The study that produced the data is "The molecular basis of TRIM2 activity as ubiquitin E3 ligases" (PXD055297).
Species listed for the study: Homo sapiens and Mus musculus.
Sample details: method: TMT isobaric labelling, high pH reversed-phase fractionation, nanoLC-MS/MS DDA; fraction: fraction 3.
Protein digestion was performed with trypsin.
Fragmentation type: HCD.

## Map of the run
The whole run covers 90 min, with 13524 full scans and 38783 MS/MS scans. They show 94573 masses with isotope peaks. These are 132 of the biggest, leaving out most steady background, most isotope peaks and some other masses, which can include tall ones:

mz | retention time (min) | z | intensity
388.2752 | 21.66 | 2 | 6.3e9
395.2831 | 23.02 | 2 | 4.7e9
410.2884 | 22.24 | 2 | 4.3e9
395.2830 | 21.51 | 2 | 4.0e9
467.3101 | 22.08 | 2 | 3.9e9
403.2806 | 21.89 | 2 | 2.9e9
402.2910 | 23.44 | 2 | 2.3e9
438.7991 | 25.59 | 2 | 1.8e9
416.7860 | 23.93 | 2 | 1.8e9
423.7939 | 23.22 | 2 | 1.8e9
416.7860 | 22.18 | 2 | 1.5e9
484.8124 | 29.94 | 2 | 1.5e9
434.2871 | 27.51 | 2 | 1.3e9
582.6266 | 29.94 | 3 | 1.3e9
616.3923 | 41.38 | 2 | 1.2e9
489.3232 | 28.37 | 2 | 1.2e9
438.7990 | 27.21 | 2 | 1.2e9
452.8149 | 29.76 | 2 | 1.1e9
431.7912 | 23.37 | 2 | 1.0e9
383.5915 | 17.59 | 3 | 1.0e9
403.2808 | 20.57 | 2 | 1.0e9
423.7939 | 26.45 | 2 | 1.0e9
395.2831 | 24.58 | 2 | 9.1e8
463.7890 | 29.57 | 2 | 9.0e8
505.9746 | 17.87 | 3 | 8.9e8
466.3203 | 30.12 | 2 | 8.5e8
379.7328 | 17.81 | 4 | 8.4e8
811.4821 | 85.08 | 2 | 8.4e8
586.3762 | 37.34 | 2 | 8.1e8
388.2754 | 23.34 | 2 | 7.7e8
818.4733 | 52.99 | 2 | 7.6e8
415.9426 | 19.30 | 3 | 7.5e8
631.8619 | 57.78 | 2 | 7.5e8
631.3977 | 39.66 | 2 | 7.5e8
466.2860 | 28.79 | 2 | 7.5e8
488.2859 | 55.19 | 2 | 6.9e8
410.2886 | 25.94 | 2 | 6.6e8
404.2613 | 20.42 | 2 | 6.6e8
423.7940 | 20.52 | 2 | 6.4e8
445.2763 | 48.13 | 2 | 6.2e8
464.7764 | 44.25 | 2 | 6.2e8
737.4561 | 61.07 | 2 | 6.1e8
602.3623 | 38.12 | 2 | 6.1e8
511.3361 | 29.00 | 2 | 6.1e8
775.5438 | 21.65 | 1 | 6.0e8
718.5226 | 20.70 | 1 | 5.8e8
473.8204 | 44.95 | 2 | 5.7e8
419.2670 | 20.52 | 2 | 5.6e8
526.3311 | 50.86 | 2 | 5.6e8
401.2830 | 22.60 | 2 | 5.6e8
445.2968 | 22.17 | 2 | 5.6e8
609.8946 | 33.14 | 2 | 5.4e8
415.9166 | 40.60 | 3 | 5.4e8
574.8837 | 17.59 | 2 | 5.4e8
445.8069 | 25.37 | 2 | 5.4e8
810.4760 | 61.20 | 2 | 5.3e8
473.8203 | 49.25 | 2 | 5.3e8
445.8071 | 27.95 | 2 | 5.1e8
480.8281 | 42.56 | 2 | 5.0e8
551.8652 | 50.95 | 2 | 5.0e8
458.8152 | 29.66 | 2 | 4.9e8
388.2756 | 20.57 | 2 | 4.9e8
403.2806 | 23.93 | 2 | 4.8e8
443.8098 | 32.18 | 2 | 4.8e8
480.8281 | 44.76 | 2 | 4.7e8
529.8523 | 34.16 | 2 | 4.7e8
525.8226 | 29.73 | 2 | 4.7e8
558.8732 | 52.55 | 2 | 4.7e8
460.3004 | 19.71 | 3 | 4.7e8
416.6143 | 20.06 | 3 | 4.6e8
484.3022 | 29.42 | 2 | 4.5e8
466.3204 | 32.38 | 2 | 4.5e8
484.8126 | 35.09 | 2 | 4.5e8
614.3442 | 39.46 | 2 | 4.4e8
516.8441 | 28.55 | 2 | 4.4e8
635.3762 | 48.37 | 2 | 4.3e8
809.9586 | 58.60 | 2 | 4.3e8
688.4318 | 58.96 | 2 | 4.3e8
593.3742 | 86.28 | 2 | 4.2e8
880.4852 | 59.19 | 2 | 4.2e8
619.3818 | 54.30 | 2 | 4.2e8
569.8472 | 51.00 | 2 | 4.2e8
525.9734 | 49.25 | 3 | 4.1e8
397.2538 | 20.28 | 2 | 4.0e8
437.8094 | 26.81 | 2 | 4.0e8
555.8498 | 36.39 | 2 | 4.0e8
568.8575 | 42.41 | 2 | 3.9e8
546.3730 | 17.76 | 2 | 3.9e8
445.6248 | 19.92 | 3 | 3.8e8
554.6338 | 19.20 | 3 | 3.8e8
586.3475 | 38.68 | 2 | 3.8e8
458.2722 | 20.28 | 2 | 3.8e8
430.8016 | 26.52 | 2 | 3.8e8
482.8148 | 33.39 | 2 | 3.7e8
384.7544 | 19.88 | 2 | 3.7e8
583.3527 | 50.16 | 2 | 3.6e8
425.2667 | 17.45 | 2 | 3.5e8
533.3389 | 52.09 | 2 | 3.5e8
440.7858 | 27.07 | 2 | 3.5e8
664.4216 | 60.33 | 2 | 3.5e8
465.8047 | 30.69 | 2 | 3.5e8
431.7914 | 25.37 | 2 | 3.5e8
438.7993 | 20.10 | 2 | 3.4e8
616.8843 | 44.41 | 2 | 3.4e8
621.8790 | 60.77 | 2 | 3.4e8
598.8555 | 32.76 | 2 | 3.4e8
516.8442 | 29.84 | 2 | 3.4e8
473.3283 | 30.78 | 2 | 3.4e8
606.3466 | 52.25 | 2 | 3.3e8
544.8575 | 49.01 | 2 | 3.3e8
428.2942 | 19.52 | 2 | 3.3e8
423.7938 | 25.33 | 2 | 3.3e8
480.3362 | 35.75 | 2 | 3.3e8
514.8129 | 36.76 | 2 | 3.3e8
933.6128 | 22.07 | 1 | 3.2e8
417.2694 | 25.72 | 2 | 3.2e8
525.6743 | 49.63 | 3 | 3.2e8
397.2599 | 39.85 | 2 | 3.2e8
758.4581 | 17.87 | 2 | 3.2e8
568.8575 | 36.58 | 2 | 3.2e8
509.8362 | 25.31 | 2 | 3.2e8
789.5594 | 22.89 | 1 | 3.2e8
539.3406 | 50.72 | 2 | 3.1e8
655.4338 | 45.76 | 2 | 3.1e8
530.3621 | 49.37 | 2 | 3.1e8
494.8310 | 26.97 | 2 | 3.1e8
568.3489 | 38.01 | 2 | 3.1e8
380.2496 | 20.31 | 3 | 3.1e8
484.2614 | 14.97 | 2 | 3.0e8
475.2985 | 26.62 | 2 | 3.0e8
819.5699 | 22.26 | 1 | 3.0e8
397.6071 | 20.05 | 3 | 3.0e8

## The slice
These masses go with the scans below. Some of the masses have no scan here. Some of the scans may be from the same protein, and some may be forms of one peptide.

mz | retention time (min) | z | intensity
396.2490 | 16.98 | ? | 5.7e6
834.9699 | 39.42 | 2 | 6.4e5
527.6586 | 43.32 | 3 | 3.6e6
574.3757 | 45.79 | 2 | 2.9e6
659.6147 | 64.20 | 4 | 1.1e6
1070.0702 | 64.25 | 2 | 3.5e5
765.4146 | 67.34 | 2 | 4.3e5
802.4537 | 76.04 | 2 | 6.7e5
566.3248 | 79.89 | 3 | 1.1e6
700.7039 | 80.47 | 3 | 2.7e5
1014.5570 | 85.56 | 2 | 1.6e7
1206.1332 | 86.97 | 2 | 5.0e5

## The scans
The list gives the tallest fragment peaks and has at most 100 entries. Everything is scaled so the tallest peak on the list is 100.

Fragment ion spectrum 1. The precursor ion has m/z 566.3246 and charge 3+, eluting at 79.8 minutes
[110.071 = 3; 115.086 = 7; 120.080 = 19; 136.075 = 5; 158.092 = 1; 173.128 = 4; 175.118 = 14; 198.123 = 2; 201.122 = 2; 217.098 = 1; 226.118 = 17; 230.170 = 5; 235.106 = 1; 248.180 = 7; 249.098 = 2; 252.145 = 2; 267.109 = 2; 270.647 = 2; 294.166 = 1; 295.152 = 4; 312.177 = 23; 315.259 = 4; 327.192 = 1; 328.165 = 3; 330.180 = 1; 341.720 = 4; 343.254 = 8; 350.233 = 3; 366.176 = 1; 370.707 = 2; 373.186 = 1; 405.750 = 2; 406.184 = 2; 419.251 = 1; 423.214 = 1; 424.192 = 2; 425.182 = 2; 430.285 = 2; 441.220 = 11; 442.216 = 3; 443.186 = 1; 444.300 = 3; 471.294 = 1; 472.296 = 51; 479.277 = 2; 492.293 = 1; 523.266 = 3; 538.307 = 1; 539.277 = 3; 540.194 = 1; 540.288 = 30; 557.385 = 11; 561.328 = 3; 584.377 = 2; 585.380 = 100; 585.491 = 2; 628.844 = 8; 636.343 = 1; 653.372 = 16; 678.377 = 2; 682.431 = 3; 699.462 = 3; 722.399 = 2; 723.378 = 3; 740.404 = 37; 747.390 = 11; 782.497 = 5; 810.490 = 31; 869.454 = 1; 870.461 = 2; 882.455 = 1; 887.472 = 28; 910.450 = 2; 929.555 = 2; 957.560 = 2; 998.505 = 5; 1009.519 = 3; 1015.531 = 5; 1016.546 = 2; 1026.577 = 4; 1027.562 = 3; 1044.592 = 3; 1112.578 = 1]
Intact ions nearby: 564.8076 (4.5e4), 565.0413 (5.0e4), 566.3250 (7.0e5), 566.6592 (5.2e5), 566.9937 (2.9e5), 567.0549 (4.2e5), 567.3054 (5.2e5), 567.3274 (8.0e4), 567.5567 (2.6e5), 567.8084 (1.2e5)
Leading candidate: [+229.1629]-IELPQFSIVEHR [very high]
Protein: Gamma-aminobutyric acid receptor subunit beta-3 (Gabrb3, P63080)
Assignments:
b3: 585.380
b2: 472.296
y6: 740.404
b5: 810.490
y4: 540.288
y7: 887.472
y2: 312.177
imm F: 120.080
internal PQ: 226.118
y5: 653.372
y1: 175.118
y3: 441.220
a3: 557.385
b1: 343.254
y8-NH3: 998.505
a5: 782.497
y8: 1015.531
cleaved tag: 230.170
b7-H2O: 1026.577
a1: 315.259
internal SI-CO: 173.128
y2-NH3: 295.152
a2: 444.300
y6-NH3: 723.378
b4: 682.431
b7-NH3: 1027.562
imm H: 110.071
b7: 1044.592
y4-NH3: 523.266
internal SI: 201.122
internal PQ-CO: 198.123
b6: 957.560
y6++: 370.707
y3-NH3: 424.192
y4++: 270.647
internal EH-H2O: 249.098
y6-H2O: 722.399
internal EH: 267.109
y2-H2O: 294.166
internal FS: 235.106
y9: 1112.578
internal PQF: 373.186
y7-H2O: 869.454
internal VEH: 366.176
y5++: 327.192
y5-NH3: 636.343
internal FS-H2O: 217.098
y1-NH3: 158.092

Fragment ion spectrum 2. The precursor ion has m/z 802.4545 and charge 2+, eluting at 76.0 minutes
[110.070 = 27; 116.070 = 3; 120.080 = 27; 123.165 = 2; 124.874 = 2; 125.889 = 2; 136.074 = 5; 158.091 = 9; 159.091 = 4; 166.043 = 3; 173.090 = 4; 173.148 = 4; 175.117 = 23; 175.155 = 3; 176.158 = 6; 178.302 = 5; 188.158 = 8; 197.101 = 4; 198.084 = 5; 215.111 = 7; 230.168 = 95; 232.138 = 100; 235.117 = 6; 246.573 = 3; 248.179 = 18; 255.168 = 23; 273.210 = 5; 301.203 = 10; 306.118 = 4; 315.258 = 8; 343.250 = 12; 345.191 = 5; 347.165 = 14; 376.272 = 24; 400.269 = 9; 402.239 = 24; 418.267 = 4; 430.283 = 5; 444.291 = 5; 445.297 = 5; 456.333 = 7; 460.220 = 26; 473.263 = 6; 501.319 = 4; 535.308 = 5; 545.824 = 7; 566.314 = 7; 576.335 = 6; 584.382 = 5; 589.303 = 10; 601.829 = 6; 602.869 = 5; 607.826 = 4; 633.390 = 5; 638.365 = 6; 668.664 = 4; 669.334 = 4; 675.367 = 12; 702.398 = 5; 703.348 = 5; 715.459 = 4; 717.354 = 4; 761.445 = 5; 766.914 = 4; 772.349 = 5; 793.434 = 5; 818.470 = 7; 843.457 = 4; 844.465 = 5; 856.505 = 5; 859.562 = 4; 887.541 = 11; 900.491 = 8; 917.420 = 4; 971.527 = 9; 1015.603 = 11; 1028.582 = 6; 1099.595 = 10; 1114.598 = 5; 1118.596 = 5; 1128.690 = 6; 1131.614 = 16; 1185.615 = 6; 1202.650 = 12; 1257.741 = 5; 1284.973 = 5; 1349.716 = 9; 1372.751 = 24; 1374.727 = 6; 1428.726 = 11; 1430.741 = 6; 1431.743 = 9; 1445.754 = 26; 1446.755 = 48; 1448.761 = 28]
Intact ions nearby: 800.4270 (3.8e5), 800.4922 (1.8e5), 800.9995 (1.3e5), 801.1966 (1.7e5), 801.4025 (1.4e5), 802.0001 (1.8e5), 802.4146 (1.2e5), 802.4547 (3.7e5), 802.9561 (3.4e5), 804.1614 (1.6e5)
Leading candidate: unassigned

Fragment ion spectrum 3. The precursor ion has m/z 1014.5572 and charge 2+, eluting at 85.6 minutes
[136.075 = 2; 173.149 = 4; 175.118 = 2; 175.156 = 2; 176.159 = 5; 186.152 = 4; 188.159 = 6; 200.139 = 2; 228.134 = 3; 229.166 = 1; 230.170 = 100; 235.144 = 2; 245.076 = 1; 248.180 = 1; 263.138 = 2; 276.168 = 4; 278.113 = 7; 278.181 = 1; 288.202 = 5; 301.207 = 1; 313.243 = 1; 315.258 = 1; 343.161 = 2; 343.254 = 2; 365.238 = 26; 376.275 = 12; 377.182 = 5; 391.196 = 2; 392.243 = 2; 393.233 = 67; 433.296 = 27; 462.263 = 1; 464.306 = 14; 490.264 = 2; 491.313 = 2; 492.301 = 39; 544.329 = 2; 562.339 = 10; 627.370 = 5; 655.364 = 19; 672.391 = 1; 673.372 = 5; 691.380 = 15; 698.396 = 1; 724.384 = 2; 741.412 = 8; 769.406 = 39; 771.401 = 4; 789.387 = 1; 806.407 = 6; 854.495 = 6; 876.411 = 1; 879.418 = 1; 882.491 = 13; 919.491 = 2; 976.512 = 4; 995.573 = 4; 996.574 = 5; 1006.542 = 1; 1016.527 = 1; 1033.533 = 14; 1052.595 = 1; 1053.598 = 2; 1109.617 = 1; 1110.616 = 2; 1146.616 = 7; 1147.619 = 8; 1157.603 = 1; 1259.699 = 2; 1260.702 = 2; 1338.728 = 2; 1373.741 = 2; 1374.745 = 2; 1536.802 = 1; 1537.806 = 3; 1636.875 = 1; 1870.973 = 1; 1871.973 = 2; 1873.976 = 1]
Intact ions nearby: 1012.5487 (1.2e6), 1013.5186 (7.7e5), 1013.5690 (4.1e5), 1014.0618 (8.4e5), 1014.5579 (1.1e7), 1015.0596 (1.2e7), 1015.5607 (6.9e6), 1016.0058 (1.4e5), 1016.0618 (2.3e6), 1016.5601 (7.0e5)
Leading candidate: [+229.1629]-YVYNIIGGLDEEGK[+229.1629] [very high]
Protein: Proteasome subunit beta type-1 (Psmb1, O09061)
Assignments:
cleaved tag: 230.170
b1: 393.233
b4: 769.406
b2: 492.301
y2: 433.296
a1: 365.238
b3: 655.364
y4: 691.380
y8: 1033.533
a2: 464.306
b5: 882.491
y1: 376.275
y3: 562.339
y9 isotope: 1147.619
a4: 741.412
internal YN: 278.113
y9: 1146.616
a5: 854.495
y5: 806.407
a3: 627.370
internal VYN: 377.182
y4-H2O: 673.372
b6 isotope: 996.574
y7: 976.512
b6: 995.573
internal NI: 228.134
imm Y: 136.075
y11 isotope: 1374.745
internal NI-CO: 200.139
y10 isotope: 1260.702
internal VY: 263.138
y3-H2O: 544.329
internal YNI: 391.196
y6: 919.491
y10: 1259.699
b7 isotope: 1053.598
internal GGLD: 343.161
y11: 1373.741
internal VY-CO: 235.144
internal VYNI: 490.264
b7: 1052.595
b8: 1109.617
y12: 1536.802
internal DE: 245.076
y5-NH3: 789.387

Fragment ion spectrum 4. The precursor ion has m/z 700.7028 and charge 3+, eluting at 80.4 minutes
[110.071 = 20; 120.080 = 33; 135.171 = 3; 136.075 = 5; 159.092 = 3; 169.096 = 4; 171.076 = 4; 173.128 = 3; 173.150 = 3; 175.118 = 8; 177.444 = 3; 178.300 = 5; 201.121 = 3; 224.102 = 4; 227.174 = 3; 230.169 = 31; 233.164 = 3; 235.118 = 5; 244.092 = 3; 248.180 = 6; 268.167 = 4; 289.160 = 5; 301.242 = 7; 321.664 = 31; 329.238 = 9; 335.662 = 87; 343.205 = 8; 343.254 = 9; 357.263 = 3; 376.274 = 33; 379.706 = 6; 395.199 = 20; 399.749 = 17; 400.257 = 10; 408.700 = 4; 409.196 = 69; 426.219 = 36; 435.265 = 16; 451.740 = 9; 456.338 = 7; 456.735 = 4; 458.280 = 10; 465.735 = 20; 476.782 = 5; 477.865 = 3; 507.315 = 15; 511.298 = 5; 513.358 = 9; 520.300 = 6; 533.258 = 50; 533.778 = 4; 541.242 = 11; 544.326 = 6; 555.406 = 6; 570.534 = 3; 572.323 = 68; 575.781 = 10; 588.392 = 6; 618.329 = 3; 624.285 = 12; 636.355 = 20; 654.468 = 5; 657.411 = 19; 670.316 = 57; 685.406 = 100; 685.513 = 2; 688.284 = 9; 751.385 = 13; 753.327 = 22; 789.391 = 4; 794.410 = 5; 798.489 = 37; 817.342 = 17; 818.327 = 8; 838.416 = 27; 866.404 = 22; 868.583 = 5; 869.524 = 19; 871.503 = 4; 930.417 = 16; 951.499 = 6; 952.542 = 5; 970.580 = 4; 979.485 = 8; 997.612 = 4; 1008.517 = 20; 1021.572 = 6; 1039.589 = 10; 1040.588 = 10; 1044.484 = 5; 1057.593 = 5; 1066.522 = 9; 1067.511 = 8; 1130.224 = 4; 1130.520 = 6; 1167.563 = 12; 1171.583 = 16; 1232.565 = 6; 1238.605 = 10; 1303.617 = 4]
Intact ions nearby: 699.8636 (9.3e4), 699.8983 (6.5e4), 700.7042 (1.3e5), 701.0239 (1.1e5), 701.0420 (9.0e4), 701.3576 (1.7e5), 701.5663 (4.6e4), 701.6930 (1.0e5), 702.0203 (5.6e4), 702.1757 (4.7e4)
Leading candidate: [+229.1629]-VENLLATSLLEM[+15.9949]DHNR [very high]
Protein: Rho GTPase-activating protein 5 (Arhgap5, P97393)
Assignments:
b4: 685.406
y3-NH3: 409.196
b3: 572.323
b5: 798.489
y3: 426.219
cleaved tag: 230.169
y6-CH4SO: 753.327
y7-CH4SO: 866.404
imm H: 110.071
b6: 869.524
a4: 657.411
y7: 930.417
y10-CH4SO: 1167.563
y5-CH4SO: 624.285
y4: 541.242
b8-NH3: 1040.588
b8-H2O: 1039.589
b2: 458.280
y11-CH4SO: 1238.605
y5: 688.284
b1: 329.238
y9-CH4SO: 1066.522
y1: 175.118
a1: 301.242
a3: 544.326
y9: 1130.520
y2: 289.160
b8: 1057.593
b7: 970.580

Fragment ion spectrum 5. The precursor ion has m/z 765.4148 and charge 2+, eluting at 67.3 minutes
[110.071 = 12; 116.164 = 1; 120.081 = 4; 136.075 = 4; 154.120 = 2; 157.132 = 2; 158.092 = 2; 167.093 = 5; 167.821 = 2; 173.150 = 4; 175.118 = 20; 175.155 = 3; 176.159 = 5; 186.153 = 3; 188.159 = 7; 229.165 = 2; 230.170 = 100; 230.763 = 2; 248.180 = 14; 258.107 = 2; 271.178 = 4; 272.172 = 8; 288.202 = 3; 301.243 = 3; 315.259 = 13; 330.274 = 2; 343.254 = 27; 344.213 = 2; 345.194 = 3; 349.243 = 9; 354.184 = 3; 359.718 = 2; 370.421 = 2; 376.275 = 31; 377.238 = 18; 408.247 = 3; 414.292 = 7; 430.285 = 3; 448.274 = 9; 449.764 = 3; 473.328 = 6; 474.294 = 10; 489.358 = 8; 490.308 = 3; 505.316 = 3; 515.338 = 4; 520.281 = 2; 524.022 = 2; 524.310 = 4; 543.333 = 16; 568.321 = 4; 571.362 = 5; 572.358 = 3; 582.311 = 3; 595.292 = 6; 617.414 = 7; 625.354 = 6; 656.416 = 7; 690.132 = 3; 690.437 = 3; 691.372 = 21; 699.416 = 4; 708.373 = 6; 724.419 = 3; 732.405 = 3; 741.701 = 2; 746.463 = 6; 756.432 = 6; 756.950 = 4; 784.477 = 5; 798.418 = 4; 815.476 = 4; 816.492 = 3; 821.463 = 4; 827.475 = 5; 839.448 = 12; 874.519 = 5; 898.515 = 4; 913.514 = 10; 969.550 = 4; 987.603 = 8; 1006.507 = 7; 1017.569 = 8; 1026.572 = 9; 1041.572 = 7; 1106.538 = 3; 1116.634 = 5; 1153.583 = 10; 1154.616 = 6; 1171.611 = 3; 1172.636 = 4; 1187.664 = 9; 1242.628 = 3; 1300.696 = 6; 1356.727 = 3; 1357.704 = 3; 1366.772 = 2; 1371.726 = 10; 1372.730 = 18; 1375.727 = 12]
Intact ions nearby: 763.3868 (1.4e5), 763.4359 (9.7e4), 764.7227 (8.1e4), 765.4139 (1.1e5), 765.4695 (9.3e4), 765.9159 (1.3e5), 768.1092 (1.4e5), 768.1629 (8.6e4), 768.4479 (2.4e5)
Leading candidate: [+229.1629]-FFTVDSSTGAIR [very high]
Protein: Protocadherin Fat 3 (Fat3, Q8BNA6)
Assignments:
cleaved tag: 230.170
y7: 691.372
y1: 175.118
b1: 377.238
b5: 839.448
y11: 1153.583
a1: 349.243
y10: 1006.507
b3: 625.354
b2: 524.310
y2-NH3: 271.178
imm F: 120.081
b4: 724.419
y2: 288.202
b10: 1242.628
y1-NH3: 158.092
Likely interfering peptide: [+229.1629]-LAELQEQLK[+229.1629]/2 at m/z 765.47, with y1 376.275, b2 414.292, y2 489.358, b3 543.333, y3 617.414, b4 656.416, y4 746.463, b5 784.477, y5 874.519, b6 913.514, y6 987.603, b7 1041.572

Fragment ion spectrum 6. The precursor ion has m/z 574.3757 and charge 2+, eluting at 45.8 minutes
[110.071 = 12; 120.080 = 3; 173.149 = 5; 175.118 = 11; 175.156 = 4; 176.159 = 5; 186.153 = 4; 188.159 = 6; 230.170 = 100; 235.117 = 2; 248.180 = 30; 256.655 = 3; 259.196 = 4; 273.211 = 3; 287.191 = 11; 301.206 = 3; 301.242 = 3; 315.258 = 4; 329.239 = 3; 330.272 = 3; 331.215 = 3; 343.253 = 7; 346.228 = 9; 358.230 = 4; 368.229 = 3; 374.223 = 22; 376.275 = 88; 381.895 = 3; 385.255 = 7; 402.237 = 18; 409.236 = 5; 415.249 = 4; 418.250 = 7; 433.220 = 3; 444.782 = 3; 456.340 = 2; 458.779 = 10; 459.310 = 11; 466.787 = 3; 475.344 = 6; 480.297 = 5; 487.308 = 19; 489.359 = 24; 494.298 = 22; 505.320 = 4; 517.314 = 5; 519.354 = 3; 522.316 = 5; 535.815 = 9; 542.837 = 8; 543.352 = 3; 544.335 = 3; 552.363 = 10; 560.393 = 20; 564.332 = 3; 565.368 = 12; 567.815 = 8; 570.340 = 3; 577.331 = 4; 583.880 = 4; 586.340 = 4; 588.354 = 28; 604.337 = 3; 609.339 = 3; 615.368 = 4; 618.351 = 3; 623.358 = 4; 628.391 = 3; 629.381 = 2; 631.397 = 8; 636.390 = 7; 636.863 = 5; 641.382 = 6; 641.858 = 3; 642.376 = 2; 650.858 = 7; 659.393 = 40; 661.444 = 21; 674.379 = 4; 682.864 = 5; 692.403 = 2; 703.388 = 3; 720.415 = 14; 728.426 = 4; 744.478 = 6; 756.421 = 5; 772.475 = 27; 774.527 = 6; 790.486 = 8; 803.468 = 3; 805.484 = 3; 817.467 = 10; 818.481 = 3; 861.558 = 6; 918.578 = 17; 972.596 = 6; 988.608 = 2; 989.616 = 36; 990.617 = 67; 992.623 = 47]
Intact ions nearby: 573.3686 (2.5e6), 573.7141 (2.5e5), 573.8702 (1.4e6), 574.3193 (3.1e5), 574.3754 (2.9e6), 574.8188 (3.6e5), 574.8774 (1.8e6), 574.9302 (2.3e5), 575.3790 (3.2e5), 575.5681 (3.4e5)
Leading candidate: [+229.1629]-GSLTAIK[+229.1629] [very high]
Protein: Mitochondrial import inner membrane translocase subunit Tim17-A (Timm17a, Q9Z0V8)
Assignments:
cleaved tag: 230.170
y1: 376.275
b5: 659.393
b4: 588.354
b6: 772.475
y2: 489.359
b2: 374.223
y4: 661.444
y3: 560.393
b3: 487.308
prec-H2O++: 565.368
a3: 459.310
b1: 287.191
a2: 346.228
a5: 631.397
y6: 861.558
y5: 774.527
b5-H2O: 641.382
a6: 744.478
a1: 259.196
b4-H2O: 570.340

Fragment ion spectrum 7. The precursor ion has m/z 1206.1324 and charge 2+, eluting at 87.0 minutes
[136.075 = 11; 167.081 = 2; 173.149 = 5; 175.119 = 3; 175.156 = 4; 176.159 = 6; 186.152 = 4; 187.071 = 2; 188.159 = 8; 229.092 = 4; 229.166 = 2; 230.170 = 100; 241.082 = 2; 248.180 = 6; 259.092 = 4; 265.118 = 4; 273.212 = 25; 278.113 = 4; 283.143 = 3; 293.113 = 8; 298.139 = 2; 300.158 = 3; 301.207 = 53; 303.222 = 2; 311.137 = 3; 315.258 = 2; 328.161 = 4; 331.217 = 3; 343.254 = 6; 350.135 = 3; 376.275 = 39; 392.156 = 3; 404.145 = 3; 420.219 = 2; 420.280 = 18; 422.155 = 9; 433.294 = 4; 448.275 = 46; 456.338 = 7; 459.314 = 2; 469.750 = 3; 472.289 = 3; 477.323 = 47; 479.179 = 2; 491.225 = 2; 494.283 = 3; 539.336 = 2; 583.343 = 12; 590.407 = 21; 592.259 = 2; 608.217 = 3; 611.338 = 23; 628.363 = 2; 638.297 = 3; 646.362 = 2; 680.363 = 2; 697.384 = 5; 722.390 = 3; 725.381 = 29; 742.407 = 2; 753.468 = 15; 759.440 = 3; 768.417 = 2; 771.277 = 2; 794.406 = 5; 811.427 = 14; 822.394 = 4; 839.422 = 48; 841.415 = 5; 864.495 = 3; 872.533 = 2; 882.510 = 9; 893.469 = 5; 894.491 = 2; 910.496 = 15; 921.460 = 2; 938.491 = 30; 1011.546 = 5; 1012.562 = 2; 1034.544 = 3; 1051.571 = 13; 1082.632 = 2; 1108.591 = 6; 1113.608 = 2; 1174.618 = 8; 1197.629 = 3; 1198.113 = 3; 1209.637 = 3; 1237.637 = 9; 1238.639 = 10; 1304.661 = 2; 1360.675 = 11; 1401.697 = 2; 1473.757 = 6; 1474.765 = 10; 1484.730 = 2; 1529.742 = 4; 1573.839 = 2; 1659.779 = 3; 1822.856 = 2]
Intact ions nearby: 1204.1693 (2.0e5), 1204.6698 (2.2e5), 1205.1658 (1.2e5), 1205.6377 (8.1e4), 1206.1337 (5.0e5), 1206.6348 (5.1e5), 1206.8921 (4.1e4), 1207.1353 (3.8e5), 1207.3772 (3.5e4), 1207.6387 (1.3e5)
Leading candidate: [+229.1629]-AFYNNVLGEYEEYITK[+229.1629] [very high]
Protein: Ornithine aminotransferase, mitochondrial (Oat, P29758)
Assignments:
cleaved tag: 230.170
b1: 301.207
b5: 839.422
y2: 477.323
b2: 448.275
y1: 376.275
b6: 938.491
b4: 725.381
a1: 273.212
b3: 611.338
y3: 590.407
a2: 420.280
a6: 910.496
y4: 753.468
a5: 811.427
b7: 1051.571
a3: 583.343
y9: 1360.675
imm Y: 136.075
y10 isotope: 1474.765
b9 isotope: 1238.639
y5: 882.510
b9: 1237.637
internal EYE: 422.155
internal EY: 293.113
y7: 1174.618
y10: 1473.757
b8: 1108.591
a4: 697.384
y6: 1011.546
internal NNV: 328.161
b5-NH3: 822.394
internal EE: 259.092
internal EY-CO: 265.118
internal NN: 229.092
internal YN: 278.113
b11: 1529.742
internal FY-CO: 283.143
internal GEY: 350.135
internal EYE-H2O: 404.145
internal FY: 311.137
b7-NH3: 1034.544
internal YNN: 392.156
y5-H2O: 864.495
a9: 1209.637
b6-NH3: 921.460
internal GEYE: 479.179
internal YNNV: 491.225
internal EE-H2O: 241.082
internal GE: 187.071
y2-H2O: 459.314

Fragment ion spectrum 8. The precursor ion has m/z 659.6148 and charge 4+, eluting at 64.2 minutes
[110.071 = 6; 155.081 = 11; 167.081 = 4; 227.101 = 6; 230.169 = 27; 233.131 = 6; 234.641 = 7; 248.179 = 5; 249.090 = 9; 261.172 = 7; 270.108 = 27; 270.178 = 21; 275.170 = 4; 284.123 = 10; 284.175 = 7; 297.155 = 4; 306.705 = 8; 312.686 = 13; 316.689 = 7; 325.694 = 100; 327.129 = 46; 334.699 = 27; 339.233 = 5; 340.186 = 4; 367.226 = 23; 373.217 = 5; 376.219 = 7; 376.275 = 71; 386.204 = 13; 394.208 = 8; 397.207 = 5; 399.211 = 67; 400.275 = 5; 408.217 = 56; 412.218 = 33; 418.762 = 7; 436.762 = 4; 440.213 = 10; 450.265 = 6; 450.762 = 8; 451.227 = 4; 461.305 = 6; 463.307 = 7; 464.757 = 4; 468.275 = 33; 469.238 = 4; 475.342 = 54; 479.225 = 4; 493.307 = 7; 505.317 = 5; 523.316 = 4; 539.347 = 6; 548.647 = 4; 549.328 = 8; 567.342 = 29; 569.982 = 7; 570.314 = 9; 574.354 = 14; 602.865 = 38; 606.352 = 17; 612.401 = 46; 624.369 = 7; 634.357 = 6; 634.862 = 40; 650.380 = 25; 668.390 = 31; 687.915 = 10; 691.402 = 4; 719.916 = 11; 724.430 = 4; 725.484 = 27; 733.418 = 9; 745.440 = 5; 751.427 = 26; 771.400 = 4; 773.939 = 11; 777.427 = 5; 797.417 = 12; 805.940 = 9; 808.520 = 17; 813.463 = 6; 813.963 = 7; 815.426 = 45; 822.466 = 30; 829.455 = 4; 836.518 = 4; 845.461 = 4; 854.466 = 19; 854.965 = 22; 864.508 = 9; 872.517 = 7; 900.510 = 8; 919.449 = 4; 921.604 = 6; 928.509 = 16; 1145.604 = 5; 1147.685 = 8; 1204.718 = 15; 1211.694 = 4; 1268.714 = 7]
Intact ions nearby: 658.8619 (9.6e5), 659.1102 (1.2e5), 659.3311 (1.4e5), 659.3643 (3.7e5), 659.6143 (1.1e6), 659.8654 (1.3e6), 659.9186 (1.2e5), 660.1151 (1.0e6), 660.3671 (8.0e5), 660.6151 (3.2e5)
Leading candidate: [+229.1629]-HTVTM[+15.9949]IPGDGIGPELM[+15.9949]LHVK[+229.1629] [very high]
Protein: Isocitrate dehydrogenase [NAD] subunit gamma 1, mitochondrial (Idh3g, P70404)
Assignments:
b4-H2O++: 325.694
y1: 376.275
b5-H2O++: 399.211
b5++: 408.217
y2: 475.342
internal PGDG: 327.129
y3: 612.401
b5: 815.426
y9++: 634.862
y9-CH4SO++: 602.865
b2: 468.275
b4: 668.390
y14-CH4SO++: 822.466
b3: 567.342
b4++: 334.699
cleaved tag: 230.169
y4: 725.484
internal PGD: 270.108
b5-CH4SO: 751.427
b4-H2O: 650.380
b1: 367.226
y14++ isotope: 854.965
y14++: 854.466
y5-CH4SO: 808.520
y8++: 606.352
b6: 928.509
y9-CH4SO: 1204.718
y8-CH4SO++: 574.354
b5-H2O: 797.417
internal PG: 155.081
y13-CH4SO++: 773.939
y11++: 719.916
internal PGDGI: 440.213
y11-CH4SO++: 687.915
internal GPE: 284.123
y13++: 805.940
y14+++ isotope: 570.314
internal TM[+15.9949]: 249.090
b6-CH4SO: 864.508
y3++: 306.705
a6: 900.510
b3-H2O: 549.328
y6++: 493.307
b2++: 234.641
y9: 1268.714
b3++: 284.175
y14+++: 569.982
y5: 872.517
y6-CH4SO: 921.604
imm H: 110.071
b2-H2O: 450.265
internal PE: 227.101
a3: 539.347
y6-CH4SO++: 461.305
y12++: 777.427
internal IGPE: 397.207
a1: 339.233
y14-H2O++: 845.461
internal PEL: 340.186
y8: 1211.694
b6++: 464.757
y5++: 436.762
y10++: 691.402
b3-H2O++: 275.170

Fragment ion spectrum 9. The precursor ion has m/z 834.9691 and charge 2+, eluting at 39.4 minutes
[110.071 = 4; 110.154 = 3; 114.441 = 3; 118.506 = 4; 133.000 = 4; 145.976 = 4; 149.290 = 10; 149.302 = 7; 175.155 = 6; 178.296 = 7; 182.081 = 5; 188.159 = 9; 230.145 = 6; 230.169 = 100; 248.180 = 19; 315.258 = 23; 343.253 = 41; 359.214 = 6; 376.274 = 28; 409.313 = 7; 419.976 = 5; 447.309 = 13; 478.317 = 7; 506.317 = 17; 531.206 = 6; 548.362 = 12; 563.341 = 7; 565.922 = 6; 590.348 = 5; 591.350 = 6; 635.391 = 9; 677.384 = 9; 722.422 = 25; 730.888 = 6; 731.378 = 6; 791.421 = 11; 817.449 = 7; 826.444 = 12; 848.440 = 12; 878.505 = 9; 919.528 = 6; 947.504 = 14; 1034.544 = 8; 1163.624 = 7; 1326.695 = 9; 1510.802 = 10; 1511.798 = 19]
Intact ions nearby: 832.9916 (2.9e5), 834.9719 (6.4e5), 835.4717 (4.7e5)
Leading candidate: [+229.1629]-LYGNNGVSSTAK[+229.1629] [very high]
Protein: Protocadherin Fat 3 (Fat3, Q8BNA6)
Assignments:
cleaved tag: 230.169
b1: 343.253
y1: 376.274
y5: 722.422
a1: 315.258
b2: 506.317
b7: 947.504
y2: 447.309
b6: 848.440
prec-NH3++: 826.444
y3: 548.362
b5: 791.421
y4: 635.391
y7: 878.505
b4: 677.384
y11: 1326.695
b8: 1034.544
y10: 1163.624
a2: 478.317
b3: 563.341

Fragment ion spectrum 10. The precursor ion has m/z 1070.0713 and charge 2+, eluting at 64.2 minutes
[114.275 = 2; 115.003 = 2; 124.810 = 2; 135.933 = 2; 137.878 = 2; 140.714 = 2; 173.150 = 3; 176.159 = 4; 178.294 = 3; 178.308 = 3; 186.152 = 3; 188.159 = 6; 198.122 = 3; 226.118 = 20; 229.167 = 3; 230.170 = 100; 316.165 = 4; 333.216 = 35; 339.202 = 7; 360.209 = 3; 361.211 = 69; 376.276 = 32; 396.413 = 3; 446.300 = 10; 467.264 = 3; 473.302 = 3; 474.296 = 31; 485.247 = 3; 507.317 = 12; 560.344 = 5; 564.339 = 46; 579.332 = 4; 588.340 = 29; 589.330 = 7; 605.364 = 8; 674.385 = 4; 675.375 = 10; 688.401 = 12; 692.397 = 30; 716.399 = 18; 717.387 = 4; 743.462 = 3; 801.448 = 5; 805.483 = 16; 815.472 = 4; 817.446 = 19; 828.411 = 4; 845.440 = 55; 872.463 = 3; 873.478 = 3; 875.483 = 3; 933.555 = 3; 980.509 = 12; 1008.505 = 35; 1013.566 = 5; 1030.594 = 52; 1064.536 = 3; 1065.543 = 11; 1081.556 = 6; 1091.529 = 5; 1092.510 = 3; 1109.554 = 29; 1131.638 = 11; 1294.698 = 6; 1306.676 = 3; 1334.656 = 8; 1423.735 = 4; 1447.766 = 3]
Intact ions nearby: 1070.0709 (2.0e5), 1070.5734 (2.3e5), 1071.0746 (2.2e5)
Leading candidate: [+229.1629]-MINQEYTPQIQGMK[+229.1629] [very high]
Protein: Tripartite motif-containing protein 59 (Trim59, Q922Y2)
Assignments:
cleaved tag: 230.170
b1: 361.211
b5: 845.440
y7: 1030.594
y3: 564.339
b6: 1008.505
a1: 333.216
y1: 376.276
b2: 474.296
y4: 692.397
b7: 1109.554
b3: 588.340
internal PQ: 226.118
a5: 817.446
b4: 716.399
y5: 805.483
y2: 507.317
a4: 688.401
a6: 980.509
y8: 1131.638
a2: 446.300
y4-NH3: 675.375
b9: 1334.656
internal PQI: 339.202
y9: 1294.698
a7: 1081.556
y7-NH3: 1013.566
a3: 560.344
y10: 1423.735
b5-NH3: 828.411
y4-H2O: 674.385
a9: 1306.676
internal PQ-CO: 198.122
internal PQIQ: 467.264

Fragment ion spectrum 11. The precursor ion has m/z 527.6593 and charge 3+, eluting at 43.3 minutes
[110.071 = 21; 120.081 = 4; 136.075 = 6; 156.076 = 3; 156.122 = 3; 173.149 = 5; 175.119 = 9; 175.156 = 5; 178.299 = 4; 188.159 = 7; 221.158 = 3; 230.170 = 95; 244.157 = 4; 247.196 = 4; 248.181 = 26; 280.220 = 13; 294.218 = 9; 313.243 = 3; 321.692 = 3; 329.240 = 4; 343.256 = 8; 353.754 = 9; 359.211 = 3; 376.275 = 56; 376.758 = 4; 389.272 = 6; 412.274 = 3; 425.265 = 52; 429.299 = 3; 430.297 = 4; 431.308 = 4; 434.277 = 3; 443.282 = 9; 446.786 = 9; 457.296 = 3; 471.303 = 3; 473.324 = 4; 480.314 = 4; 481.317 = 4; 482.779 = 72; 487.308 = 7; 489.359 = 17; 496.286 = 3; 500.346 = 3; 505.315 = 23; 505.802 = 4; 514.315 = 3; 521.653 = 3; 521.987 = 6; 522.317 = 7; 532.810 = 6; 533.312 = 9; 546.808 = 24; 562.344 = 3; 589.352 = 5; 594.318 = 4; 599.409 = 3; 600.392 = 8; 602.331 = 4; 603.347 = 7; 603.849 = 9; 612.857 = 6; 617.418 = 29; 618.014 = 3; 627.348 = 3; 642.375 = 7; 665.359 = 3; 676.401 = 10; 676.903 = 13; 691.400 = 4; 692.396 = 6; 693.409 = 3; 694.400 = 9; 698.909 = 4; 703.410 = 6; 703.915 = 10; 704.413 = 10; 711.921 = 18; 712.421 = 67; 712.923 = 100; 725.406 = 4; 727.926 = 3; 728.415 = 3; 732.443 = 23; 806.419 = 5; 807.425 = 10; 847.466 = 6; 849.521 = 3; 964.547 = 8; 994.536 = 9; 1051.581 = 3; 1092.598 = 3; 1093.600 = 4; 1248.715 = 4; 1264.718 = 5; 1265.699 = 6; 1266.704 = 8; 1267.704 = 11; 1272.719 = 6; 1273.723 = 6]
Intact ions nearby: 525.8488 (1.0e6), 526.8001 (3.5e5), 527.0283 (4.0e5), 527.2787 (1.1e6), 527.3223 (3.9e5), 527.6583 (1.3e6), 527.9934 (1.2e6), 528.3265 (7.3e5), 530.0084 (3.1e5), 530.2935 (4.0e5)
Leading candidate: [+229.1629]-K[+229.1629]FDDQLK[+229.1629] [very high]
Protein: Rho GTPase-activating protein 5 (Arhgap5, P97393)
Assignments:
cleaved tag: 230.170
b4++: 482.779
y1: 376.275
b3++: 425.265
y3: 617.418
b5++: 546.808
y4: 732.443
y2: 489.359
b6++ isotope: 603.849
y6: 994.536
b1++: 294.218
y3-NH3: 600.392
b4: 964.547
b6++: 603.347
prec-NH3+++ isotope: 522.317
prec-NH3+++: 521.987
y5: 847.466
imm F: 120.081
b5 isotope: 1093.600
b3: 849.521
b5: 1092.598
prec-H2O+++: 521.653
y3-H2O: 599.409

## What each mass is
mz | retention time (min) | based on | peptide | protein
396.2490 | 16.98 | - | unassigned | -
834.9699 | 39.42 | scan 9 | [+229.1629]-LYGNNGVSSTAK[+229.1629] | Fat3
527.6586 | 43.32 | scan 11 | [+229.1629]-K[+229.1629]FDDQLK[+229.1629] | Arhgap5
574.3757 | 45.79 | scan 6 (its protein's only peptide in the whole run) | [+229.1629]-GSLTAIK[+229.1629] | Timm17a (rests on one peptide)
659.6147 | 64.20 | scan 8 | [+229.1629]-HTVTM[+15.9949]IPGDGIGPELM[+15.9949]LHVK[+229.1629] | Idh3g
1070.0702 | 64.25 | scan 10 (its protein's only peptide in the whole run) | [+229.1629]-MINQEYTPQIQGMK[+229.1629] | Trim59 (rests on one peptide)
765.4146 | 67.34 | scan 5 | [+229.1629]-FFTVDSSTGAIR | Fat3
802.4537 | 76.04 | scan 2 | unassigned | -
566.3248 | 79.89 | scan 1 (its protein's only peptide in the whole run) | [+229.1629]-IELPQFSIVEHR | Gabrb3 (rests on one peptide)
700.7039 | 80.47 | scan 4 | [+229.1629]-VENLLATSLLEM[+15.9949]DHNR | Arhgap5
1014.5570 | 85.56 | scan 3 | [+229.1629]-YVYNIIGGLDEEGK[+229.1629] | Psmb1
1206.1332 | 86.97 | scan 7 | [+229.1629]-AFYNNVLGEYEEYITK[+229.1629] | Oat

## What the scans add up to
- Scans 4 and 11: 2 peptides of Rho GTPase-activating protein 5 (Arhgap5, P97393). These scans cover residues 172-178 and 568-583 of its 1503 residues.
- Scans 5 and 9: 2 peptides of Protocadherin Fat 3 (Fat3, Q8BNA6). These scans cover residues 239-250 and 1822-1833 of its 4555 residues.